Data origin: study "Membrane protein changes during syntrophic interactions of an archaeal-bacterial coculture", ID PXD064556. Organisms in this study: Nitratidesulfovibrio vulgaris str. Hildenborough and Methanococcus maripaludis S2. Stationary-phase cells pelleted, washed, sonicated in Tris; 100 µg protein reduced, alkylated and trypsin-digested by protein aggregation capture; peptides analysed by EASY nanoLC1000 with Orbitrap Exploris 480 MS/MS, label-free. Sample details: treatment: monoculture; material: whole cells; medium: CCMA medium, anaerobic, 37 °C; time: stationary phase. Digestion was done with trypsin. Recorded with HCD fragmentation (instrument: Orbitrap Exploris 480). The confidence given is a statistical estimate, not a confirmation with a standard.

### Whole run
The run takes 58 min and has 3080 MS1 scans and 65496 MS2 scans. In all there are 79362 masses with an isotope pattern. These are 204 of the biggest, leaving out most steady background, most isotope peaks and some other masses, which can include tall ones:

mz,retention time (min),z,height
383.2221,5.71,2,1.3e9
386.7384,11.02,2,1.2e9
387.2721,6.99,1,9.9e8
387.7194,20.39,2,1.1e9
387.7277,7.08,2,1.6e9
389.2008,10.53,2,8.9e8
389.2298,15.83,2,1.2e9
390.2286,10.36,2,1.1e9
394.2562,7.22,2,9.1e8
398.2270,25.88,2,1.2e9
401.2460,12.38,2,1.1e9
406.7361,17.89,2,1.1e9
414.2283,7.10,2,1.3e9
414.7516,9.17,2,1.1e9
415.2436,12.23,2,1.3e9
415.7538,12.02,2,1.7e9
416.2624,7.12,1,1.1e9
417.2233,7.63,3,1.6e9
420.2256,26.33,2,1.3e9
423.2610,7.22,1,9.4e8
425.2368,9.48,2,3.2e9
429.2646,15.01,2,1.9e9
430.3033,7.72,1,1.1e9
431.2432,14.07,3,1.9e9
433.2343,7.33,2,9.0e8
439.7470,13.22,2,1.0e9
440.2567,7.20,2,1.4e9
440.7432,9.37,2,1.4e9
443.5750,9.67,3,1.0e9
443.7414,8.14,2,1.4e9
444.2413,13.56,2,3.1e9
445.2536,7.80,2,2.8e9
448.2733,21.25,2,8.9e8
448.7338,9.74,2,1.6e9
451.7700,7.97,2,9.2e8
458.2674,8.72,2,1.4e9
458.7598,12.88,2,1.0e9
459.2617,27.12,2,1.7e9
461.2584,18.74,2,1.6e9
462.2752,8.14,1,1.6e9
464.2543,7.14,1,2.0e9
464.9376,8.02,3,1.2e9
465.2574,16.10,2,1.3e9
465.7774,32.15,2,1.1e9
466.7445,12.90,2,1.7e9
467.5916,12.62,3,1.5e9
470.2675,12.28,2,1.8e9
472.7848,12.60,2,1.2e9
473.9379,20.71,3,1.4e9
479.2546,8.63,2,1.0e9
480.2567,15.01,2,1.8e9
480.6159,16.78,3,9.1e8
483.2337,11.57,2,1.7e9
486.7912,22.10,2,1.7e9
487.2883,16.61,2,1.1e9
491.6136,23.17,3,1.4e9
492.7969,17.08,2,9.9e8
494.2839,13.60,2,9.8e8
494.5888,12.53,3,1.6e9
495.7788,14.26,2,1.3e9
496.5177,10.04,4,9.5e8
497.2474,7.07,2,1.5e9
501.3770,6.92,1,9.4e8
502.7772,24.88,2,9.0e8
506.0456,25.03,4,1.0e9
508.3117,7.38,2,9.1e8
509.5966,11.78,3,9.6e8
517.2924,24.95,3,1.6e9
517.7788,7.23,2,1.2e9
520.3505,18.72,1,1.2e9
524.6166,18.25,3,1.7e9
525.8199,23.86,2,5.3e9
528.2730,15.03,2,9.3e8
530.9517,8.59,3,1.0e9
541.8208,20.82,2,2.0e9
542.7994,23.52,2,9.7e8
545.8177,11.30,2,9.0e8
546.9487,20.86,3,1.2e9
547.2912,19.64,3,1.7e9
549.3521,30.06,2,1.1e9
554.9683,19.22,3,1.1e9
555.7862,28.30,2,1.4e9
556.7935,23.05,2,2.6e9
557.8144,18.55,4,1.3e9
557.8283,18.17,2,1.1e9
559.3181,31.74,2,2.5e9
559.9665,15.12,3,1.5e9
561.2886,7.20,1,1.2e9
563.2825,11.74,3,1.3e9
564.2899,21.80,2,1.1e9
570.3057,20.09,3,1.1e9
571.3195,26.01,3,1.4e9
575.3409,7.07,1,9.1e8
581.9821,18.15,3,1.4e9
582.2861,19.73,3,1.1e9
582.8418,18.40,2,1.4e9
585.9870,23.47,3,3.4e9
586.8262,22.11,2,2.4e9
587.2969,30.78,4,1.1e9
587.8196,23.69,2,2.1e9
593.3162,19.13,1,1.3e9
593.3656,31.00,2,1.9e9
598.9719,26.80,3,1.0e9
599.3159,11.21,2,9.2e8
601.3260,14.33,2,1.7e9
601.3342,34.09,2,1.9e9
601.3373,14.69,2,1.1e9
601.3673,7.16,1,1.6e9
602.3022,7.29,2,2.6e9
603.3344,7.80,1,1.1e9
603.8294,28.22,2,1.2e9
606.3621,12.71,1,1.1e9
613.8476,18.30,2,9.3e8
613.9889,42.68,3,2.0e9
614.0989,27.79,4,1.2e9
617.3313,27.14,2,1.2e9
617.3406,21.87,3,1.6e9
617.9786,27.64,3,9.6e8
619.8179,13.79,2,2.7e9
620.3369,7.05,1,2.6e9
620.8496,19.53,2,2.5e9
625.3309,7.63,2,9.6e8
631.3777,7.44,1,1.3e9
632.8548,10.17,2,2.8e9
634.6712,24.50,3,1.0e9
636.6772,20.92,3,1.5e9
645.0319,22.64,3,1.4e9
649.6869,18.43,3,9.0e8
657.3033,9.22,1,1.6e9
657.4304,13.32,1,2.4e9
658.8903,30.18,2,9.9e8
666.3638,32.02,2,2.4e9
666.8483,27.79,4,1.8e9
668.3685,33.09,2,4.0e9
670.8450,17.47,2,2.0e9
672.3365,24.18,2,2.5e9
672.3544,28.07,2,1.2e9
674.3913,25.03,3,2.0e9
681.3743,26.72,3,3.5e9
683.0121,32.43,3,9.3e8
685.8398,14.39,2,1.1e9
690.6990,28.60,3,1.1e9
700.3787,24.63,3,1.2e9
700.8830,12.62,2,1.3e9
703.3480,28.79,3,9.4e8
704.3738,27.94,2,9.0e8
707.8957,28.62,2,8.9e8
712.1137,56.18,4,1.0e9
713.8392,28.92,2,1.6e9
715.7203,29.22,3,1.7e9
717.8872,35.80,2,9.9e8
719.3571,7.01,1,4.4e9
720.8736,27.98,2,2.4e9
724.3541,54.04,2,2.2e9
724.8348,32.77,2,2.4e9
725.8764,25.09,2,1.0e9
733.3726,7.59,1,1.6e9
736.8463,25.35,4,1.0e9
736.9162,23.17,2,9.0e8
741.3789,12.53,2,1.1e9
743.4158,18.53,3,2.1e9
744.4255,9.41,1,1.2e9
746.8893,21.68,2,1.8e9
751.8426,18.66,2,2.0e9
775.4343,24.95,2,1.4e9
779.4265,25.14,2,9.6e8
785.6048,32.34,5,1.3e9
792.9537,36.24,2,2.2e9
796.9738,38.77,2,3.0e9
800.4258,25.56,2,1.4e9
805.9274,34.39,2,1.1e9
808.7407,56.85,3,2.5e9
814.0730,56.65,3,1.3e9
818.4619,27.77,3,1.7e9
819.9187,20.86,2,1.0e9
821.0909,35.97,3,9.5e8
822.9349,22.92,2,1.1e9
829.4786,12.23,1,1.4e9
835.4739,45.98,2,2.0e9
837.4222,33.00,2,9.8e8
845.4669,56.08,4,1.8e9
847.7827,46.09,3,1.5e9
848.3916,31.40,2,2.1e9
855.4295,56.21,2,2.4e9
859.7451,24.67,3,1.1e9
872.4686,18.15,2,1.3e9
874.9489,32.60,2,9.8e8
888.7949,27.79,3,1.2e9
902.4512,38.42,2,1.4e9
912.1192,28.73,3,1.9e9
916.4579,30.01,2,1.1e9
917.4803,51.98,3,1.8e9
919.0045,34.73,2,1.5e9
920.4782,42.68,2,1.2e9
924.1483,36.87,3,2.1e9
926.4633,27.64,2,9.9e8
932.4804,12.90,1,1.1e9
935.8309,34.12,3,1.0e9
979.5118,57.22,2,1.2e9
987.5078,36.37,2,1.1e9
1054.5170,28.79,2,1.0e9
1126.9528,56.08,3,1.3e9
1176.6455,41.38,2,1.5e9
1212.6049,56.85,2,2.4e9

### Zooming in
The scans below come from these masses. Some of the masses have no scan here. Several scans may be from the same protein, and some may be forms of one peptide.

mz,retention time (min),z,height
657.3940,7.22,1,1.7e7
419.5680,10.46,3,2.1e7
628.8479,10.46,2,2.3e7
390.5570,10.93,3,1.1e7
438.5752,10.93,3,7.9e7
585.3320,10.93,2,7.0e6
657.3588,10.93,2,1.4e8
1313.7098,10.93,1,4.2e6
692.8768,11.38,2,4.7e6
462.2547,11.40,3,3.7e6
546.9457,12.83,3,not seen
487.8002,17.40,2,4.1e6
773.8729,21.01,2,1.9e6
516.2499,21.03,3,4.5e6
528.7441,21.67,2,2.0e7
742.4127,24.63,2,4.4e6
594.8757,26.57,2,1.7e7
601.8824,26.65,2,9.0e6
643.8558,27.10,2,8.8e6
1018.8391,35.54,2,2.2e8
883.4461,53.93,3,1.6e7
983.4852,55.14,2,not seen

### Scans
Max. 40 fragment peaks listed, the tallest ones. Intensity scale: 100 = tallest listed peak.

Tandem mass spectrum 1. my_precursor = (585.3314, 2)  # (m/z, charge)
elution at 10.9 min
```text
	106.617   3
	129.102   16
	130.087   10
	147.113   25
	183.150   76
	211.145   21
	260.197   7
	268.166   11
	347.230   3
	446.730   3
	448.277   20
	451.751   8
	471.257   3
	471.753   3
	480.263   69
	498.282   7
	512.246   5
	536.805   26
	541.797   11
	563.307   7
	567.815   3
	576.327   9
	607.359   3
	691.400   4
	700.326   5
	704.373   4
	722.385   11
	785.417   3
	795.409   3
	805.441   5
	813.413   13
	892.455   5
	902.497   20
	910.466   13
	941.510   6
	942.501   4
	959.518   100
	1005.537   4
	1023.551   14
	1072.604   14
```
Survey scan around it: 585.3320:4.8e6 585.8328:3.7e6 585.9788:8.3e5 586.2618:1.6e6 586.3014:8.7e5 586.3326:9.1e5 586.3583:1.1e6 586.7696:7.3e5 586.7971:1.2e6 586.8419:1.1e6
Peak annotations:
| m/z | ion |
|---|---|
| 147.113 | y1 +K |
| 260.197 | y2 +I |
| 347.230 | y3 +S |
| 448.277 | y4 +T |
| 563.307 | y5 +D |
| 691.400 | y6 +K |
| 805.441 | y7 +N |
| 902.497 | y8 +P |
| 451.751 | y8^2 |
| 959.518 | y9 +G |
| 480.263 | y9^2 |
| 1072.604 | y10 +I |
| 536.805 | y10^2 |
| 211.145 | b2 +PI |
| 268.166 | b3 +G |
| 607.359 | b6 +PNK |
| 722.385 | b7 +D |
| 910.466 | b9 +TS |
| 1023.551 | b10 +I |
| 129.102 | y1-18 |
| 130.087 | y1-17 |
| 941.510 | y9-18 |
| 471.257 | y9-18^2 |
| 471.753 | y9-17^2 |
| 704.373 | b7-18 |
| 892.455 | b9-18 |
| 446.730 | b9-18^2 |
| 1005.537 | b10-18 |
| 183.150 | a2 |
| 576.327 | precursor-18^2 |
Best candidate: PIGPNKDTSIK
Probability: 99%
From: 5,10-methylenetetrahydromethanopterin reductase (mer, Q6M159)

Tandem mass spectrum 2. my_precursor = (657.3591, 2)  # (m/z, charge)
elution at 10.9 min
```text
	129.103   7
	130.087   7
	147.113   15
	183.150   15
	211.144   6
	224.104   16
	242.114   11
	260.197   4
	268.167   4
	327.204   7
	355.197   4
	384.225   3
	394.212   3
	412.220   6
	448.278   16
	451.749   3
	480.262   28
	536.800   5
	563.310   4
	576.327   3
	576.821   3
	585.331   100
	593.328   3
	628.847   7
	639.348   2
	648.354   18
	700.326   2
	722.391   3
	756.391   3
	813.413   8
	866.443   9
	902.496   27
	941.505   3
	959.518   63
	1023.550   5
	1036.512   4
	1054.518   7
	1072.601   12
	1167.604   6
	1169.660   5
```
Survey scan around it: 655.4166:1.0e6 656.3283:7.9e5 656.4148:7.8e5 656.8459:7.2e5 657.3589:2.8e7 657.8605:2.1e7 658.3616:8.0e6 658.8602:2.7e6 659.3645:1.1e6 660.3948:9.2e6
Against scan 1, this peptide measures about 144.06 Da heavier. The two peak together, so the shorter may have broken off the longer in the ion source. Recurring here: scan 1's y4, y5, y8, y8^2, y9, y9^2, y10 and y10^2. Shifted by that mass: that scan's b2 to 355.197 (b4 here), b3 to 412.220 (b5 here), b7 to 866.443 (b9 here), b9 to 1054.518 (b11 here), b10 to 1167.604 (b12 here).
Peak annotations:
| m/z | ion |
|---|---|
| 147.113 | y1 +K |
| 260.197 | y2 +I |
| 448.278 | y4 +TS |
| 563.310 | y5 +D |
| 902.496 | y8 +PNK |
| 451.749 | y8^2 |
| 959.518 | y9 +G |
| 480.262 | y9^2 |
| 1072.601 | y10 +I |
| 536.800 | y10^2 |
| 1169.660 | y11 +P |
| 585.331 | y11^2 |
| 628.847 | y12^2 +S |
| 242.114 | b3 +GSP |
| 355.197 | b4 +I |
| 412.220 | b5 +G |
| 866.443 | b9 |
| 1054.518 | b11 +TS |
| 1167.604 | b12 +I |
| 129.103 | y1-18 |
| 130.087 | y1-17 |
| 941.505 | y9-18 |
| 576.327 | y11-18^2 |
| 576.821 | y11-17^2 |
| 224.104 | b3-18 |
| 394.212 | b5-18 |
| 1036.512 | b11-18 |
| 327.204 | a4 |
| 384.225 | a5 |
| 648.354 | precursor-18^2 |
| 183.150 | int. PI-28 |
| 211.144 | int. PI |
| 268.167 | int. PIG |
Best candidate: GSPIGPNKDTSIK
Probability: 99%
From: 5,10-methylenetetrahydromethanopterin reductase (mer, Q6M159)

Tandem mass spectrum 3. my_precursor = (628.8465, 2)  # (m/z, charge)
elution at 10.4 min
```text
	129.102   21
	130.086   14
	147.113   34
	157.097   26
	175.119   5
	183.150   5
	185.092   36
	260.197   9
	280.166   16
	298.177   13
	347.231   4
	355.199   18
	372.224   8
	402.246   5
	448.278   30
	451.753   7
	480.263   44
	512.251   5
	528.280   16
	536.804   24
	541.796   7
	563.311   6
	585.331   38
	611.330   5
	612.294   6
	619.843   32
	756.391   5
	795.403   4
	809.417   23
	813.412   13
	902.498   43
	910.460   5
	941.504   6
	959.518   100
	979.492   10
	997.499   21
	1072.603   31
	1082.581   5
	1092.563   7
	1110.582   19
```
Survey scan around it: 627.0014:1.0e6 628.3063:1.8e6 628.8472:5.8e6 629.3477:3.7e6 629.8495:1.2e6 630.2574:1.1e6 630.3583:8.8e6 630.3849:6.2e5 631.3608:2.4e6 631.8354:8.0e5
Compared with scan 2, this peptide measures about 57.03 Da lighter. Recurring here: scan 2's y5, y8, y8^2, y9, y9^2, y10, y10^2 and y11^2. Shifted by that mass: that scan's b3 to 185.092 (b2 here), b4 to 298.177 (b3 here), b5 to 355.199 (b4 here), b9 to 809.417 (b8 here), b11 to 997.499 (b10 here).
Peak annotations:
| m/z | ion |
|---|---|
| 147.113 | y1 +K |
| 260.197 | y2 +I |
| 347.231 | y3 +S |
| 448.278 | y4 +T |
| 563.311 | y5 +D |
| 902.498 | y8 +PNK |
| 451.753 | y8^2 |
| 959.518 | y9 +G |
| 480.263 | y9^2 |
| 1072.603 | y10 +I |
| 536.804 | y10^2 |
| 585.331 | y11^2 +P |
| 185.092 | b2 +SP |
| 298.177 | b3 +I |
| 355.199 | b4 +G |
| 809.417 | b8 |
| 910.460 | b9 +T |
| 997.499 | b10 +S |
| 1110.582 | b11 +I |
| 129.102 | y1-18 |
| 130.086 | y1-17 |
| 941.504 | y9-18 |
| 280.166 | b3-18 |
| 979.492 | b10-18 |
| 1092.563 | b11-18 |
| 157.097 | a2 |
| 1082.581 | a11 |
| 619.843 | precursor-18^2 |
Best candidate: SPIGPNKDTSIK
Probability: 99%
From: 5,10-methylenetetrahydromethanopterin reductase (mer, Q6M159)

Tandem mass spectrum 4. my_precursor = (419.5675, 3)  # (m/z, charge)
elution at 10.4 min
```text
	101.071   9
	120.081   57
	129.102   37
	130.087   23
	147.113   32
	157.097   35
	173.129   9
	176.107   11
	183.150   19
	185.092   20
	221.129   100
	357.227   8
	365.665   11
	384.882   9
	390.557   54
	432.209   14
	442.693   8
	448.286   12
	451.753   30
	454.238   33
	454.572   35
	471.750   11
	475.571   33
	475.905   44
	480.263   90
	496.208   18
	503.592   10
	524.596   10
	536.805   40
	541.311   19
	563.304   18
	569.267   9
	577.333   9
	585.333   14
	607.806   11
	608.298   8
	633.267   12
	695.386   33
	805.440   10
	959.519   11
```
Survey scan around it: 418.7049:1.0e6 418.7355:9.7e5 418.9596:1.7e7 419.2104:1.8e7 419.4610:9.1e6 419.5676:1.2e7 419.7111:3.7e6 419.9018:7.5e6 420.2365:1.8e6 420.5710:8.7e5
The same neutral mass as scan 3, in a different charge state and at about the same time. Recurring here: scan 3's b2, y1, y5, y8^2, y9, y9^2, y10^2 and y11^2.
Peak annotations:
| m/z | ion |
|---|---|
| 147.113 | y1 +K |
| 563.304 | y5 |
| 805.440 | y7 +NK |
| 451.753 | y8^2 +P |
| 959.519 | y9 +G |
| 480.263 | y9^2 |
| 536.805 | y10^2 +I |
| 585.333 | y11^2 +P |
| 390.557 | y11^3 |
| 185.092 | b2 +SP |
| 129.102 | y1-18 |
| 130.087 | y1-17 |
| 471.750 | y9-17^2 |
| 157.097 | a2 |
| 432.209 | int. KDTS |
Best candidate: SPIGPNKDTSIK
Probability: 99%
From: 5,10-methylenetetrahydromethanopterin reductase (mer, Q6M159)

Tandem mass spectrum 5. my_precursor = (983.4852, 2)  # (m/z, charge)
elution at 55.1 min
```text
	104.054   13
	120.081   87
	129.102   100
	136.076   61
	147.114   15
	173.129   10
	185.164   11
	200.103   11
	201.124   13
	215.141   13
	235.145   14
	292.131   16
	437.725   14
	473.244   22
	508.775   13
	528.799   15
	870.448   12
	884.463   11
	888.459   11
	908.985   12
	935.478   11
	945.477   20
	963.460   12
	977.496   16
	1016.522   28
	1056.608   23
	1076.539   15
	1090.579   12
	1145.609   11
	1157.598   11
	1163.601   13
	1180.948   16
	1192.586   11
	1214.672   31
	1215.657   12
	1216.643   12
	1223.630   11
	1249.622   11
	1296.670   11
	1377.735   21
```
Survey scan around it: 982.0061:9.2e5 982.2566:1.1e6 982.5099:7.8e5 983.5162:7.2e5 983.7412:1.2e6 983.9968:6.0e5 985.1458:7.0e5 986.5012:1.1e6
Peak annotations: none made
Best candidate: unassigned

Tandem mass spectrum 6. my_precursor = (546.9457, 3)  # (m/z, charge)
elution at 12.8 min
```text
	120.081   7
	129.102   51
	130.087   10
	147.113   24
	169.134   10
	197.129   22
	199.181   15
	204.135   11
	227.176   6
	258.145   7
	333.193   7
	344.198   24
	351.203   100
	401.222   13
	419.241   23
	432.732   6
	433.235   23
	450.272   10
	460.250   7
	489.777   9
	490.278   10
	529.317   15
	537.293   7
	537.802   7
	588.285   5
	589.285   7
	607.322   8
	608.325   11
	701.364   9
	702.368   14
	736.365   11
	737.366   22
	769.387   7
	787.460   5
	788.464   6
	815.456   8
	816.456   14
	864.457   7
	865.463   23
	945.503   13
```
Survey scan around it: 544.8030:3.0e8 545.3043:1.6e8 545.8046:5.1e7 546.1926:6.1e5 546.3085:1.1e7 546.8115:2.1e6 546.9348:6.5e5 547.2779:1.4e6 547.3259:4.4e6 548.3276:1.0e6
Peak annotations:
| m/z | ion |
|---|---|
| 147.113 | y1 +K |
| 204.135 | y2 +G |
| 769.387 | y14^2 |
| 258.145 | b5^2 |
| 129.102 | y1-18 |
| 130.087 | y1-17 |
| 401.222 | y4-18 |
| 120.081 | immonium F |
Best candidate: TRLGSASEFRDSQGK
Probability: 90%

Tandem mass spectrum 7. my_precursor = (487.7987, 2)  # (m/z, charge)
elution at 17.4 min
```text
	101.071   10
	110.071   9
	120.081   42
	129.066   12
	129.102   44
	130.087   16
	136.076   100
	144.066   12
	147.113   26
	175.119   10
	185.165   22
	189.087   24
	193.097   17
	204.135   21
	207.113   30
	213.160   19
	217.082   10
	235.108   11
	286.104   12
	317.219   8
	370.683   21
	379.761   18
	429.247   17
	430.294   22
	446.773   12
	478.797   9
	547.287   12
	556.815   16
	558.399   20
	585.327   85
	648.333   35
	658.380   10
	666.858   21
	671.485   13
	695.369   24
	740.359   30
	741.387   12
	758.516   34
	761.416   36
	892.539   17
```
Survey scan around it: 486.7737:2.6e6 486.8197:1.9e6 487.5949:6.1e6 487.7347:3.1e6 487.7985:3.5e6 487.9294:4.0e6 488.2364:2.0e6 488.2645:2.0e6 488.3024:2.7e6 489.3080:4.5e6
Peak annotations:
| m/z | ion |
|---|---|
| 147.113 | y1 +K |
| 204.135 | y2 +G |
| 317.219 | y3 +I |
| 558.399 | y5 +KL |
| 671.485 | y6 +I |
| 758.516 | y7 +S |
| 379.761 | y7^2 |
| 217.082 | b2 +DT |
| 658.380 | b6 |
| 129.102 | y1-18 |
| 130.087 | y1-17 |
| 286.104 | b3-18 |
| 189.087 | a2 |
| 478.797 | precursor-18^2 |
Best candidate: DTSIKLIGK
Probability: 99%
From: 5,10-methylenetetrahydromethanopterin reductase (mer, Q6M159)

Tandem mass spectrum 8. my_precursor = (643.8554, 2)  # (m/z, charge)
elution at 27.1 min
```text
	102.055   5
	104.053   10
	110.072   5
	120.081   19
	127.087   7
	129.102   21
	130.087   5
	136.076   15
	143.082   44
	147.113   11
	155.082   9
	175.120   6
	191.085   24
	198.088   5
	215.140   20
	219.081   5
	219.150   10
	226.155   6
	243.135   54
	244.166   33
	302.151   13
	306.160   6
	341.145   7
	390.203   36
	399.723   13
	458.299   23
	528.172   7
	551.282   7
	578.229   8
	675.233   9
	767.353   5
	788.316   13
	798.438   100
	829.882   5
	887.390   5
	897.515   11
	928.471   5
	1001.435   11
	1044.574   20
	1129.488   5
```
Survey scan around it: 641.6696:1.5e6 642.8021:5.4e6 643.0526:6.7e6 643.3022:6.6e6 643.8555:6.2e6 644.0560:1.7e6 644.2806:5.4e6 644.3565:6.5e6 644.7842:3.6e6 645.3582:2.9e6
Peak annotations: none made
Best candidate: unknown

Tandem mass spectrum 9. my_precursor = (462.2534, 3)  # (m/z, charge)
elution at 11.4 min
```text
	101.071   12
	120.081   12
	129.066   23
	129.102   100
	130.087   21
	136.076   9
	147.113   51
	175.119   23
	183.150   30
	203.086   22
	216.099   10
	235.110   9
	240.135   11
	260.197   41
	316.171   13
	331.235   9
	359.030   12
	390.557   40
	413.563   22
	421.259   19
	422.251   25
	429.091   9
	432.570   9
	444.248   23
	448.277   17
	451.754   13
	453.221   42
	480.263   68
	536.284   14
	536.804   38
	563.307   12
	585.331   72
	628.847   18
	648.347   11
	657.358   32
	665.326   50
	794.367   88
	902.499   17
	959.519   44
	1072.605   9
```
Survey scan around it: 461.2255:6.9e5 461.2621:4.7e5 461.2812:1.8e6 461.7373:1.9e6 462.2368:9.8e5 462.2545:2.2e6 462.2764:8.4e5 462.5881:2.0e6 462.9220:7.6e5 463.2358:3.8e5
Against scan 2, this peptide measures about 71.03 Da heavier. Recurring here: that scan's y8, y8^2, y9, y9^2, y10, y10^2, y11^2 and y12^2.
Peak annotations:
| m/z | ion |
|---|---|
| 147.113 | y1 +K |
| 260.197 | y2 +I |
| 448.277 | y4 +TS |
| 563.307 | y5 +D |
| 902.499 | y8 +PNK |
| 451.754 | y8^2 |
| 959.519 | y9 +G |
| 480.263 | y9^2 |
| 1072.605 | y10 +I |
| 536.804 | y10^2 |
| 585.331 | y11^2 +P |
| 390.557 | y11^3 |
| 628.847 | y12^2 +S |
| 657.358 | y13^2 +G |
| 129.066 | b2 +AG |
| 216.099 | b3 +S |
| 129.102 | y1-18 |
| 130.087 | y1-17 |
| 648.347 | y13-18^2 |
| 101.071 | a2 |
Best candidate: AGSPIGPNKDTSIK
Probability: 99%
From: 5,10-methylenetetrahydromethanopterin reductase (mer, Q6M159)

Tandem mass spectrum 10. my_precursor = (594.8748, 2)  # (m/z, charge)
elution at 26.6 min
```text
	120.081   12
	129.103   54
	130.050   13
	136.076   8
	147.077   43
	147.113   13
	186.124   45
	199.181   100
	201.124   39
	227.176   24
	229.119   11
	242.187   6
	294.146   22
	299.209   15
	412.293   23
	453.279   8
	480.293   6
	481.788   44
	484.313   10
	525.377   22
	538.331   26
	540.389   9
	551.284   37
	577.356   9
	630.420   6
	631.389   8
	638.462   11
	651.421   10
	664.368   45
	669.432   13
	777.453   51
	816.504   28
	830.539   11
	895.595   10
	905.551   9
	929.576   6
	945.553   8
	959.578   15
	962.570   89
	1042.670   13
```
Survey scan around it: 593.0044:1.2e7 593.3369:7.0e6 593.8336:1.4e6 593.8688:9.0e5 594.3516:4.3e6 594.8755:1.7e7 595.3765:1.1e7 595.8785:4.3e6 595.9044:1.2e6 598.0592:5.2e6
Peak annotations:
| m/z | ion |
|---|---|
| 147.077 | y1 +Q |
| 294.146 | y2 +F |
| 551.284 | y4 +KE |
| 664.368 | y5 +I |
| 777.453 | y6 +I |
| 905.551 | y7 +K |
| 453.279 | y7^2 |
| 962.570 | y8 +G |
| 481.788 | y8^2 |
| 538.331 | y9^2 +I |
| 227.176 | b2 +LI |
| 412.293 | b4 +GK |
| 525.377 | b5 +I |
| 638.462 | b6 +I |
| 895.595 | b8 +KE |
| 1042.670 | b9 +F |
| 130.050 | y1-17 |
| 199.181 | a2 |
| 186.124 | int. GK |
| 242.187 | int. KI |
| 299.209 | int. IGK |
| 484.313 | int. IIKE |
| 120.081 | immonium F |
Best candidate: LIGKIIKEFQ
Probability: 99%
From: 5,10-methylenetetrahydromethanopterin reductase (mer, Q6M159)

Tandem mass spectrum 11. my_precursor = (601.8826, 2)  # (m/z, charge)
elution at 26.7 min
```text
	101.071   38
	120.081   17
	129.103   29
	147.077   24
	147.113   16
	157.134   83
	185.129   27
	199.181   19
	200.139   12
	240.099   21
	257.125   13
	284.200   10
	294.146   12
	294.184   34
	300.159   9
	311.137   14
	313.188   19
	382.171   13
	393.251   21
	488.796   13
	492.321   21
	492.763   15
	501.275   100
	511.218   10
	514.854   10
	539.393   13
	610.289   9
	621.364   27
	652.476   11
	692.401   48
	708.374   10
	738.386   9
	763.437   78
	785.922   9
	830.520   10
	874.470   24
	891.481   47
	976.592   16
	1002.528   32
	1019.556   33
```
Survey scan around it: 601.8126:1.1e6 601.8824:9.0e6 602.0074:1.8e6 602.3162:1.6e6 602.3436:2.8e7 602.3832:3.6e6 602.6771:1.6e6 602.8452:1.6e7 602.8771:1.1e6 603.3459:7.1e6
Peak annotations:
| m/z | ion |
|---|---|
| 147.077 | y1 +Q |
| 294.146 | y2 +F |
| 976.592 | y8 |
| 488.796 | y8^2 |
| 284.200 | b3 +LIG |
| 539.393 | b5 +K[Methyl]I |
| 652.476 | b6 +I |
| 199.181 | a2 |
| 101.071 | immonium Q |
| 120.081 | immonium F |
Best candidate: LIGK[Methyl]IIKEFQ
Probability: 40%
From: 5,10-methylenetetrahydromethanopterin reductase (mer, Q6M159), if the peptide is right

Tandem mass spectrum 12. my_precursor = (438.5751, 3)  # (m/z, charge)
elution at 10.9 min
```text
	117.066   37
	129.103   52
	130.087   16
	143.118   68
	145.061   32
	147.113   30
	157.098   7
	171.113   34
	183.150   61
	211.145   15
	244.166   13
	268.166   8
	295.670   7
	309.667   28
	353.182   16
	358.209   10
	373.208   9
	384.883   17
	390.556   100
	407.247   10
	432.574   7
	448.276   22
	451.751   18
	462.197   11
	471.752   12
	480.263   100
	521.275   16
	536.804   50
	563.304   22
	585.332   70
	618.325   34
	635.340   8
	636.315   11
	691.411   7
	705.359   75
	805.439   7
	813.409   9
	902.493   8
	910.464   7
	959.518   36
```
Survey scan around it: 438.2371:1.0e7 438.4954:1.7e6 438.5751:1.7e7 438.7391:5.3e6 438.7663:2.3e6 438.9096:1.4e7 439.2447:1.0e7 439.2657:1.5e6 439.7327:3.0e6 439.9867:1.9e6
Same neutral mass as scan 2, in a different charge state and at about the same time. Recurring here: that scan's y4, y5, y8, y8^2, y9, y9^2, y10^2 and y11^2.
Peak annotations:
| m/z | ion |
|---|---|
| 147.113 | y1 +K |
| 448.276 | y4 +TSI |
| 563.304 | y5 +D |
| 805.439 | y7 +NK |
| 902.493 | y8 +P |
| 451.751 | y8^2 |
| 959.518 | y9 +G |
| 480.263 | y9^2 |
| 536.804 | y10^2 +I |
| 585.332 | y11^2 +P |
| 390.556 | y11^3 |
| 145.061 | b2 +GS |
| 129.103 | y1-18 |
| 130.087 | y1-17 |
| 471.752 | y9-17^2 |
| 117.066 | a2 |
| 432.574 | precursor-18^3 |
| 143.118 | int. IG-28 |
| 171.113 | int. IG |
| 183.150 | int. PI-28 |
| 211.145 | int. PI |
| 268.166 | int. PIG |
Best candidate: GSPIGPNKDTSIK
Probability: 99%
From: 5,10-methylenetetrahydromethanopterin reductase (mer, Q6M159)

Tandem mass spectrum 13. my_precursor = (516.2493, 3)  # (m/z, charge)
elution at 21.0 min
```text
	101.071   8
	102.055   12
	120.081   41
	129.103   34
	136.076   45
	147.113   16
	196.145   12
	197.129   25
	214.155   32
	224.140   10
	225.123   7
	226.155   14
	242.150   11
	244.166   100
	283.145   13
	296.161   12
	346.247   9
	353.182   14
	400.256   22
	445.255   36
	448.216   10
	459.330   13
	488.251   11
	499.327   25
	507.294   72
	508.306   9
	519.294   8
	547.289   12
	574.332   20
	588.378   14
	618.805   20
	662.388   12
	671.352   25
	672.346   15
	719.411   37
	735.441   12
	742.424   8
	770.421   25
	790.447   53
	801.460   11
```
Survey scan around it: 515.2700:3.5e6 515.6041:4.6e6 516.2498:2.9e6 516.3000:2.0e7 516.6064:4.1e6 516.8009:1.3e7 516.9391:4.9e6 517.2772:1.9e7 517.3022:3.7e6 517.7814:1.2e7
Peak annotations:
| m/z | ion |
|---|---|
| 147.113 | y1 +K |
| 618.805 | y10^2 |
| 129.103 | y1-18 |
| 283.145 | a2 |
| 102.055 | immonium E |
| 120.081 | immonium F |
| 136.076 | immonium Y |
Best candidate: YFGFEEHKTNFK
Probability: 60%
From: Xanthine/uracil permease family (MMP0689, Q6LZE0), if the peptide is right
Probable co-eluting peptide: QLAGYVGVPK [z=2] - b2 242.150, y2 244.166, y4 400.256, y5 499.327, y6 662.388, y7 719.411, y8 790.447

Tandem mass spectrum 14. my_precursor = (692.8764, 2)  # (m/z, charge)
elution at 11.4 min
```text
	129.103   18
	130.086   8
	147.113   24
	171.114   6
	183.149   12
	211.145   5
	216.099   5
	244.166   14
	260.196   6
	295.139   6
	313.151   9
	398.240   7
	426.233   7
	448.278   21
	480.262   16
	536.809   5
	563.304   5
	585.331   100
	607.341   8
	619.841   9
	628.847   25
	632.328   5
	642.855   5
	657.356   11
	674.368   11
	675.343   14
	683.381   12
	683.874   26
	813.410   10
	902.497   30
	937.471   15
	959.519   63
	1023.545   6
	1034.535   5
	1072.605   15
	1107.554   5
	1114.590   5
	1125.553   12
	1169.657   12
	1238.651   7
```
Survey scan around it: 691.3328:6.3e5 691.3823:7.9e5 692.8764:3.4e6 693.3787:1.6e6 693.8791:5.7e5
The same neutral mass as scan 9, in a different charge state and at about the same time. Recurring here: scan 9's y8, y9, y9^2, y10, y10^2, y11^2, y12^2 and y13^2.
Peak annotations:
| m/z | ion |
|---|---|
| 147.113 | y1 +K |
| 260.196 | y2 +I |
| 448.278 | y4 +TS |
| 563.304 | y5 +D |
| 902.497 | y8 +PNK |
| 959.519 | y9 +G |
| 480.262 | y9^2 |
| 1072.605 | y10 +I |
| 536.809 | y10^2 |
| 1169.657 | y11 +P |
| 585.331 | y11^2 |
| 628.847 | y12^2 +S |
| 657.356 | y13^2 +G |
| 216.099 | b3 +AGS |
| 313.151 | b4 +P |
| 426.233 | b5 +I |
| 937.471 | b10 |
| 1125.553 | b12 +TS |
| 1238.651 | b13 +I |
| 129.103 | y1-18 |
| 130.086 | y1-17 |
| 674.368 | y6-17 |
| 619.841 | y12-18^2 |
| 295.139 | b4-18 |
| 1107.554 | b12-18 |
| 398.240 | a5 |
| 683.874 | precursor-18^2 |
| 171.114 | int. IG |
| 183.149 | int. PI-28 |
| 211.145 | int. PI |
Best candidate: AGSPIGPNKDTSIK
Probability: 99%
From: 5,10-methylenetetrahydromethanopterin reductase (mer, Q6M159)

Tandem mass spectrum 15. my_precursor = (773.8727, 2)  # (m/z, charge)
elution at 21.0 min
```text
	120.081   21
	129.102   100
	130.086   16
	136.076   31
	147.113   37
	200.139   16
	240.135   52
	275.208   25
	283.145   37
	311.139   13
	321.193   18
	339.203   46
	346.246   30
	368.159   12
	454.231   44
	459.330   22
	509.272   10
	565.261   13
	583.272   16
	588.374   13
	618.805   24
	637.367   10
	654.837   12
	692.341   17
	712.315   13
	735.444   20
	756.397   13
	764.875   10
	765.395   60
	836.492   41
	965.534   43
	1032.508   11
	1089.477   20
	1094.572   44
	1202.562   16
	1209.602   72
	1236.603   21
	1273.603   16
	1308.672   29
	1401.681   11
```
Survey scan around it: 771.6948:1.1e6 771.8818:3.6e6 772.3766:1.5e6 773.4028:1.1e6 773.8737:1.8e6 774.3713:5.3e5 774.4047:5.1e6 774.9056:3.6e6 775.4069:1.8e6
Peak annotations:
| m/z | ion |
|---|---|
| 147.113 | y1 +K |
| 509.272 | y4 +TNF |
| 637.367 | y5 +K |
| 1032.508 | y8 +EEH |
| 1236.603 | y10 +GF |
| 618.805 | y10^2 |
| 692.341 | y11^2 +F |
| 311.139 | b2 +YF |
| 368.159 | b3 +G |
| 129.102 | y1-18 |
| 130.086 | y1-17 |
| 283.145 | a2 |
| 120.081 | immonium F |
| 136.076 | immonium Y |
Best candidate: YFGFEEHKTNFK
Probability: 99%
From: Xanthine/uracil permease family (MMP0689, Q6LZE0)

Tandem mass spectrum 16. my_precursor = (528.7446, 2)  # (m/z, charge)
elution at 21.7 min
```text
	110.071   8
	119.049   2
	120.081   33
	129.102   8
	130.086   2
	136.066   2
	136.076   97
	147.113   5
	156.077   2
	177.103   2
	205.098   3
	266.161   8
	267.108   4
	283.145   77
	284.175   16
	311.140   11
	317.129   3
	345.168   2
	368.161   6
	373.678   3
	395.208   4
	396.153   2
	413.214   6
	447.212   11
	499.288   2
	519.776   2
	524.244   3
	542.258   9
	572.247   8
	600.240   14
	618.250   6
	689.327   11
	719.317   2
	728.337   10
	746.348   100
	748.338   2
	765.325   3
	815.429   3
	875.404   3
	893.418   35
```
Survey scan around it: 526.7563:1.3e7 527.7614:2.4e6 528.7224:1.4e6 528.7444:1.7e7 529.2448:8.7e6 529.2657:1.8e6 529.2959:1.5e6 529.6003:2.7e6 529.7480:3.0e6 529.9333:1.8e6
Against scan 15, this peptide measures about 490.26 Da lighter. Shared peaks include scan 15's b2, b3 and y1. Shifted by that mass, divided by the ion's charge: scan 15's y8 to 542.258 (y4 here), y10 to 746.348 (y6 here), y10^2 to 373.678 (y6^2 here), y11^2 to 447.212 (y7^2 here).
Peak annotations:
| m/z | ion |
|---|---|
| 147.113 | y1 +K |
| 284.175 | y2 +H |
| 413.214 | y3 +E |
| 542.258 | y4 +E |
| 689.327 | y5 +F |
| 345.168 | y5^2 |
| 746.348 | y6 +G |
| 373.678 | y6^2 |
| 893.418 | y7 +F |
| 447.212 | y7^2 |
| 311.140 | b2 +YF |
| 368.161 | b3 +G |
| 129.102 | y1-18 |
| 130.086 | y1-17 |
| 266.161 | y2-18 |
| 395.208 | y3-18 |
| 524.244 | y4-18 |
| 728.337 | y6-18 |
| 875.404 | y7-18 |
| 283.145 | a2 |
| 177.103 | int. FG-28 |
| 205.098 | int. FG |
| 267.108 | int. EH |
| 396.153 | int. EEH |
| 110.071 | immonium H |
| 120.081 | immonium F |
| 136.076 | immonium Y |
Best candidate: YFGFEEHK
Probability: 99%
From: Xanthine/uracil permease family (MMP0689, Q6LZE0)

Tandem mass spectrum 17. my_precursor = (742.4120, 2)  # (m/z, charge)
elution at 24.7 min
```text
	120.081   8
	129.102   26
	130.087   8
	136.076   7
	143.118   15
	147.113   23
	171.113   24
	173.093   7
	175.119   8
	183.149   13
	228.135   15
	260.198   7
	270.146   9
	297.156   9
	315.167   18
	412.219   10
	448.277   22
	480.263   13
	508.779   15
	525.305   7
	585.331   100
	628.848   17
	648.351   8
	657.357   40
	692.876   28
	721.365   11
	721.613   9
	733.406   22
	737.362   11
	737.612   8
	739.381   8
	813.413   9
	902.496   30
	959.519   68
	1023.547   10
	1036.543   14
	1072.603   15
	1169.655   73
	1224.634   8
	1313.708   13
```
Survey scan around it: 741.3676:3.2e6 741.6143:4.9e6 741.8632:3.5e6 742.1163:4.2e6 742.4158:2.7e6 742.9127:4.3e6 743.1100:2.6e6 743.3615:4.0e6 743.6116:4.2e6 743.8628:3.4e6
Relative to scan 9, the neutral mass is about 99.07 Da heavier. Recurring here: that scan's y4, y8, y9, y9^2, y10, y11^2, y12^2 and y13^2. Shifted by that mass: that scan's b2 to 228.135 (b3 here), b3 to 315.167 (b4 here).
Peak annotations:
| m/z | ion |
|---|---|
| 147.113 | y1 +K |
| 260.198 | y2 +I |
| 448.277 | y4 +TS |
| 902.496 | y8 |
| 959.519 | y9 +G |
| 480.263 | y9^2 |
| 1072.603 | y10 +I |
| 1169.655 | y11 +P |
| 585.331 | y11^2 |
| 628.848 | y12^2 +S |
| 1313.708 | y13 +G |
| 657.357 | y13^2 |
| 692.876 | y14^2 +A |
| 171.113 | b2 +VA |
| 228.135 | b3 +G |
| 315.167 | b4 +S |
| 412.219 | b5 +P |
| 525.305 | b6 +I |
| 1036.543 | b11 |
| 1224.634 | b13 +TS |
| 129.102 | y1-18 |
| 130.087 | y1-17 |
| 648.351 | y13-18^2 |
| 297.156 | b4-18 |
| 143.118 | a2 |
| 733.406 | precursor-18^2 |
Best candidate: VAGSPIGPNKDTSIK
Probability: 99%
From: 5,10-methylenetetrahydromethanopterin reductase (mer, Q6M159)

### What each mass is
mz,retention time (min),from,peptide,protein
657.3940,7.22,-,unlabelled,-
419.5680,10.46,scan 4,SPIGPNKDTSIK,mer
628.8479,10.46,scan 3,SPIGPNKDTSIK,mer
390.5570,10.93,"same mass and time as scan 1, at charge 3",PIGPNKDTSIK,mer
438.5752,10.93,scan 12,GSPIGPNKDTSIK,mer
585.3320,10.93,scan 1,PIGPNKDTSIK,mer
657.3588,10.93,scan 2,GSPIGPNKDTSIK,mer
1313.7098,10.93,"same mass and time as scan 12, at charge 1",GSPIGPNKDTSIK,mer
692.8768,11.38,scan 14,AGSPIGPNKDTSIK,mer
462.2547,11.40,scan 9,AGSPIGPNKDTSIK,mer
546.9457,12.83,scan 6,TRLGSASEFRDSQGK,-
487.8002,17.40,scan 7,DTSIKLIGK,mer
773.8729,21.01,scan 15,YFGFEEHKTNFK,Xanthine/uracil permease family (Q6LZE0)
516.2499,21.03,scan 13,YFGFEEHKTNFK (uncertain),"Xanthine/uracil permease family (Q6LZE0), if the peptide is right"
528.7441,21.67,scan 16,YFGFEEHK,Xanthine/uracil permease family (Q6LZE0)
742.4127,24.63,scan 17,VAGSPIGPNKDTSIK,mer
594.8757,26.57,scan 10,LIGKIIKEFQ,mer
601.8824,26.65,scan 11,LIGK[Methyl]IIKEFQ (only a guess),"mer, if the peptide is right"
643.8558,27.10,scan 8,unlabelled,-
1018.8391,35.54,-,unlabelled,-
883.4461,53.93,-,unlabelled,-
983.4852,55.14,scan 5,unlabelled,-

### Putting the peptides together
- Scans 1, 2, 3, 4, 7, 9, 10, 12, 14 and 17: 7 peptides of 5,10-methylenetetrahydromethanopterin reductase (mer, Q6M159). These scans cover residues 296-320 of its 320 residues. Scan 11 may belong here too.
- Scans 15 and 16: 2 peptides of Xanthine/uracil permease family (MMP0689, Q6LZE0). These scans cover residues 8-19 of its 433 residues. Scan 13 may belong here too.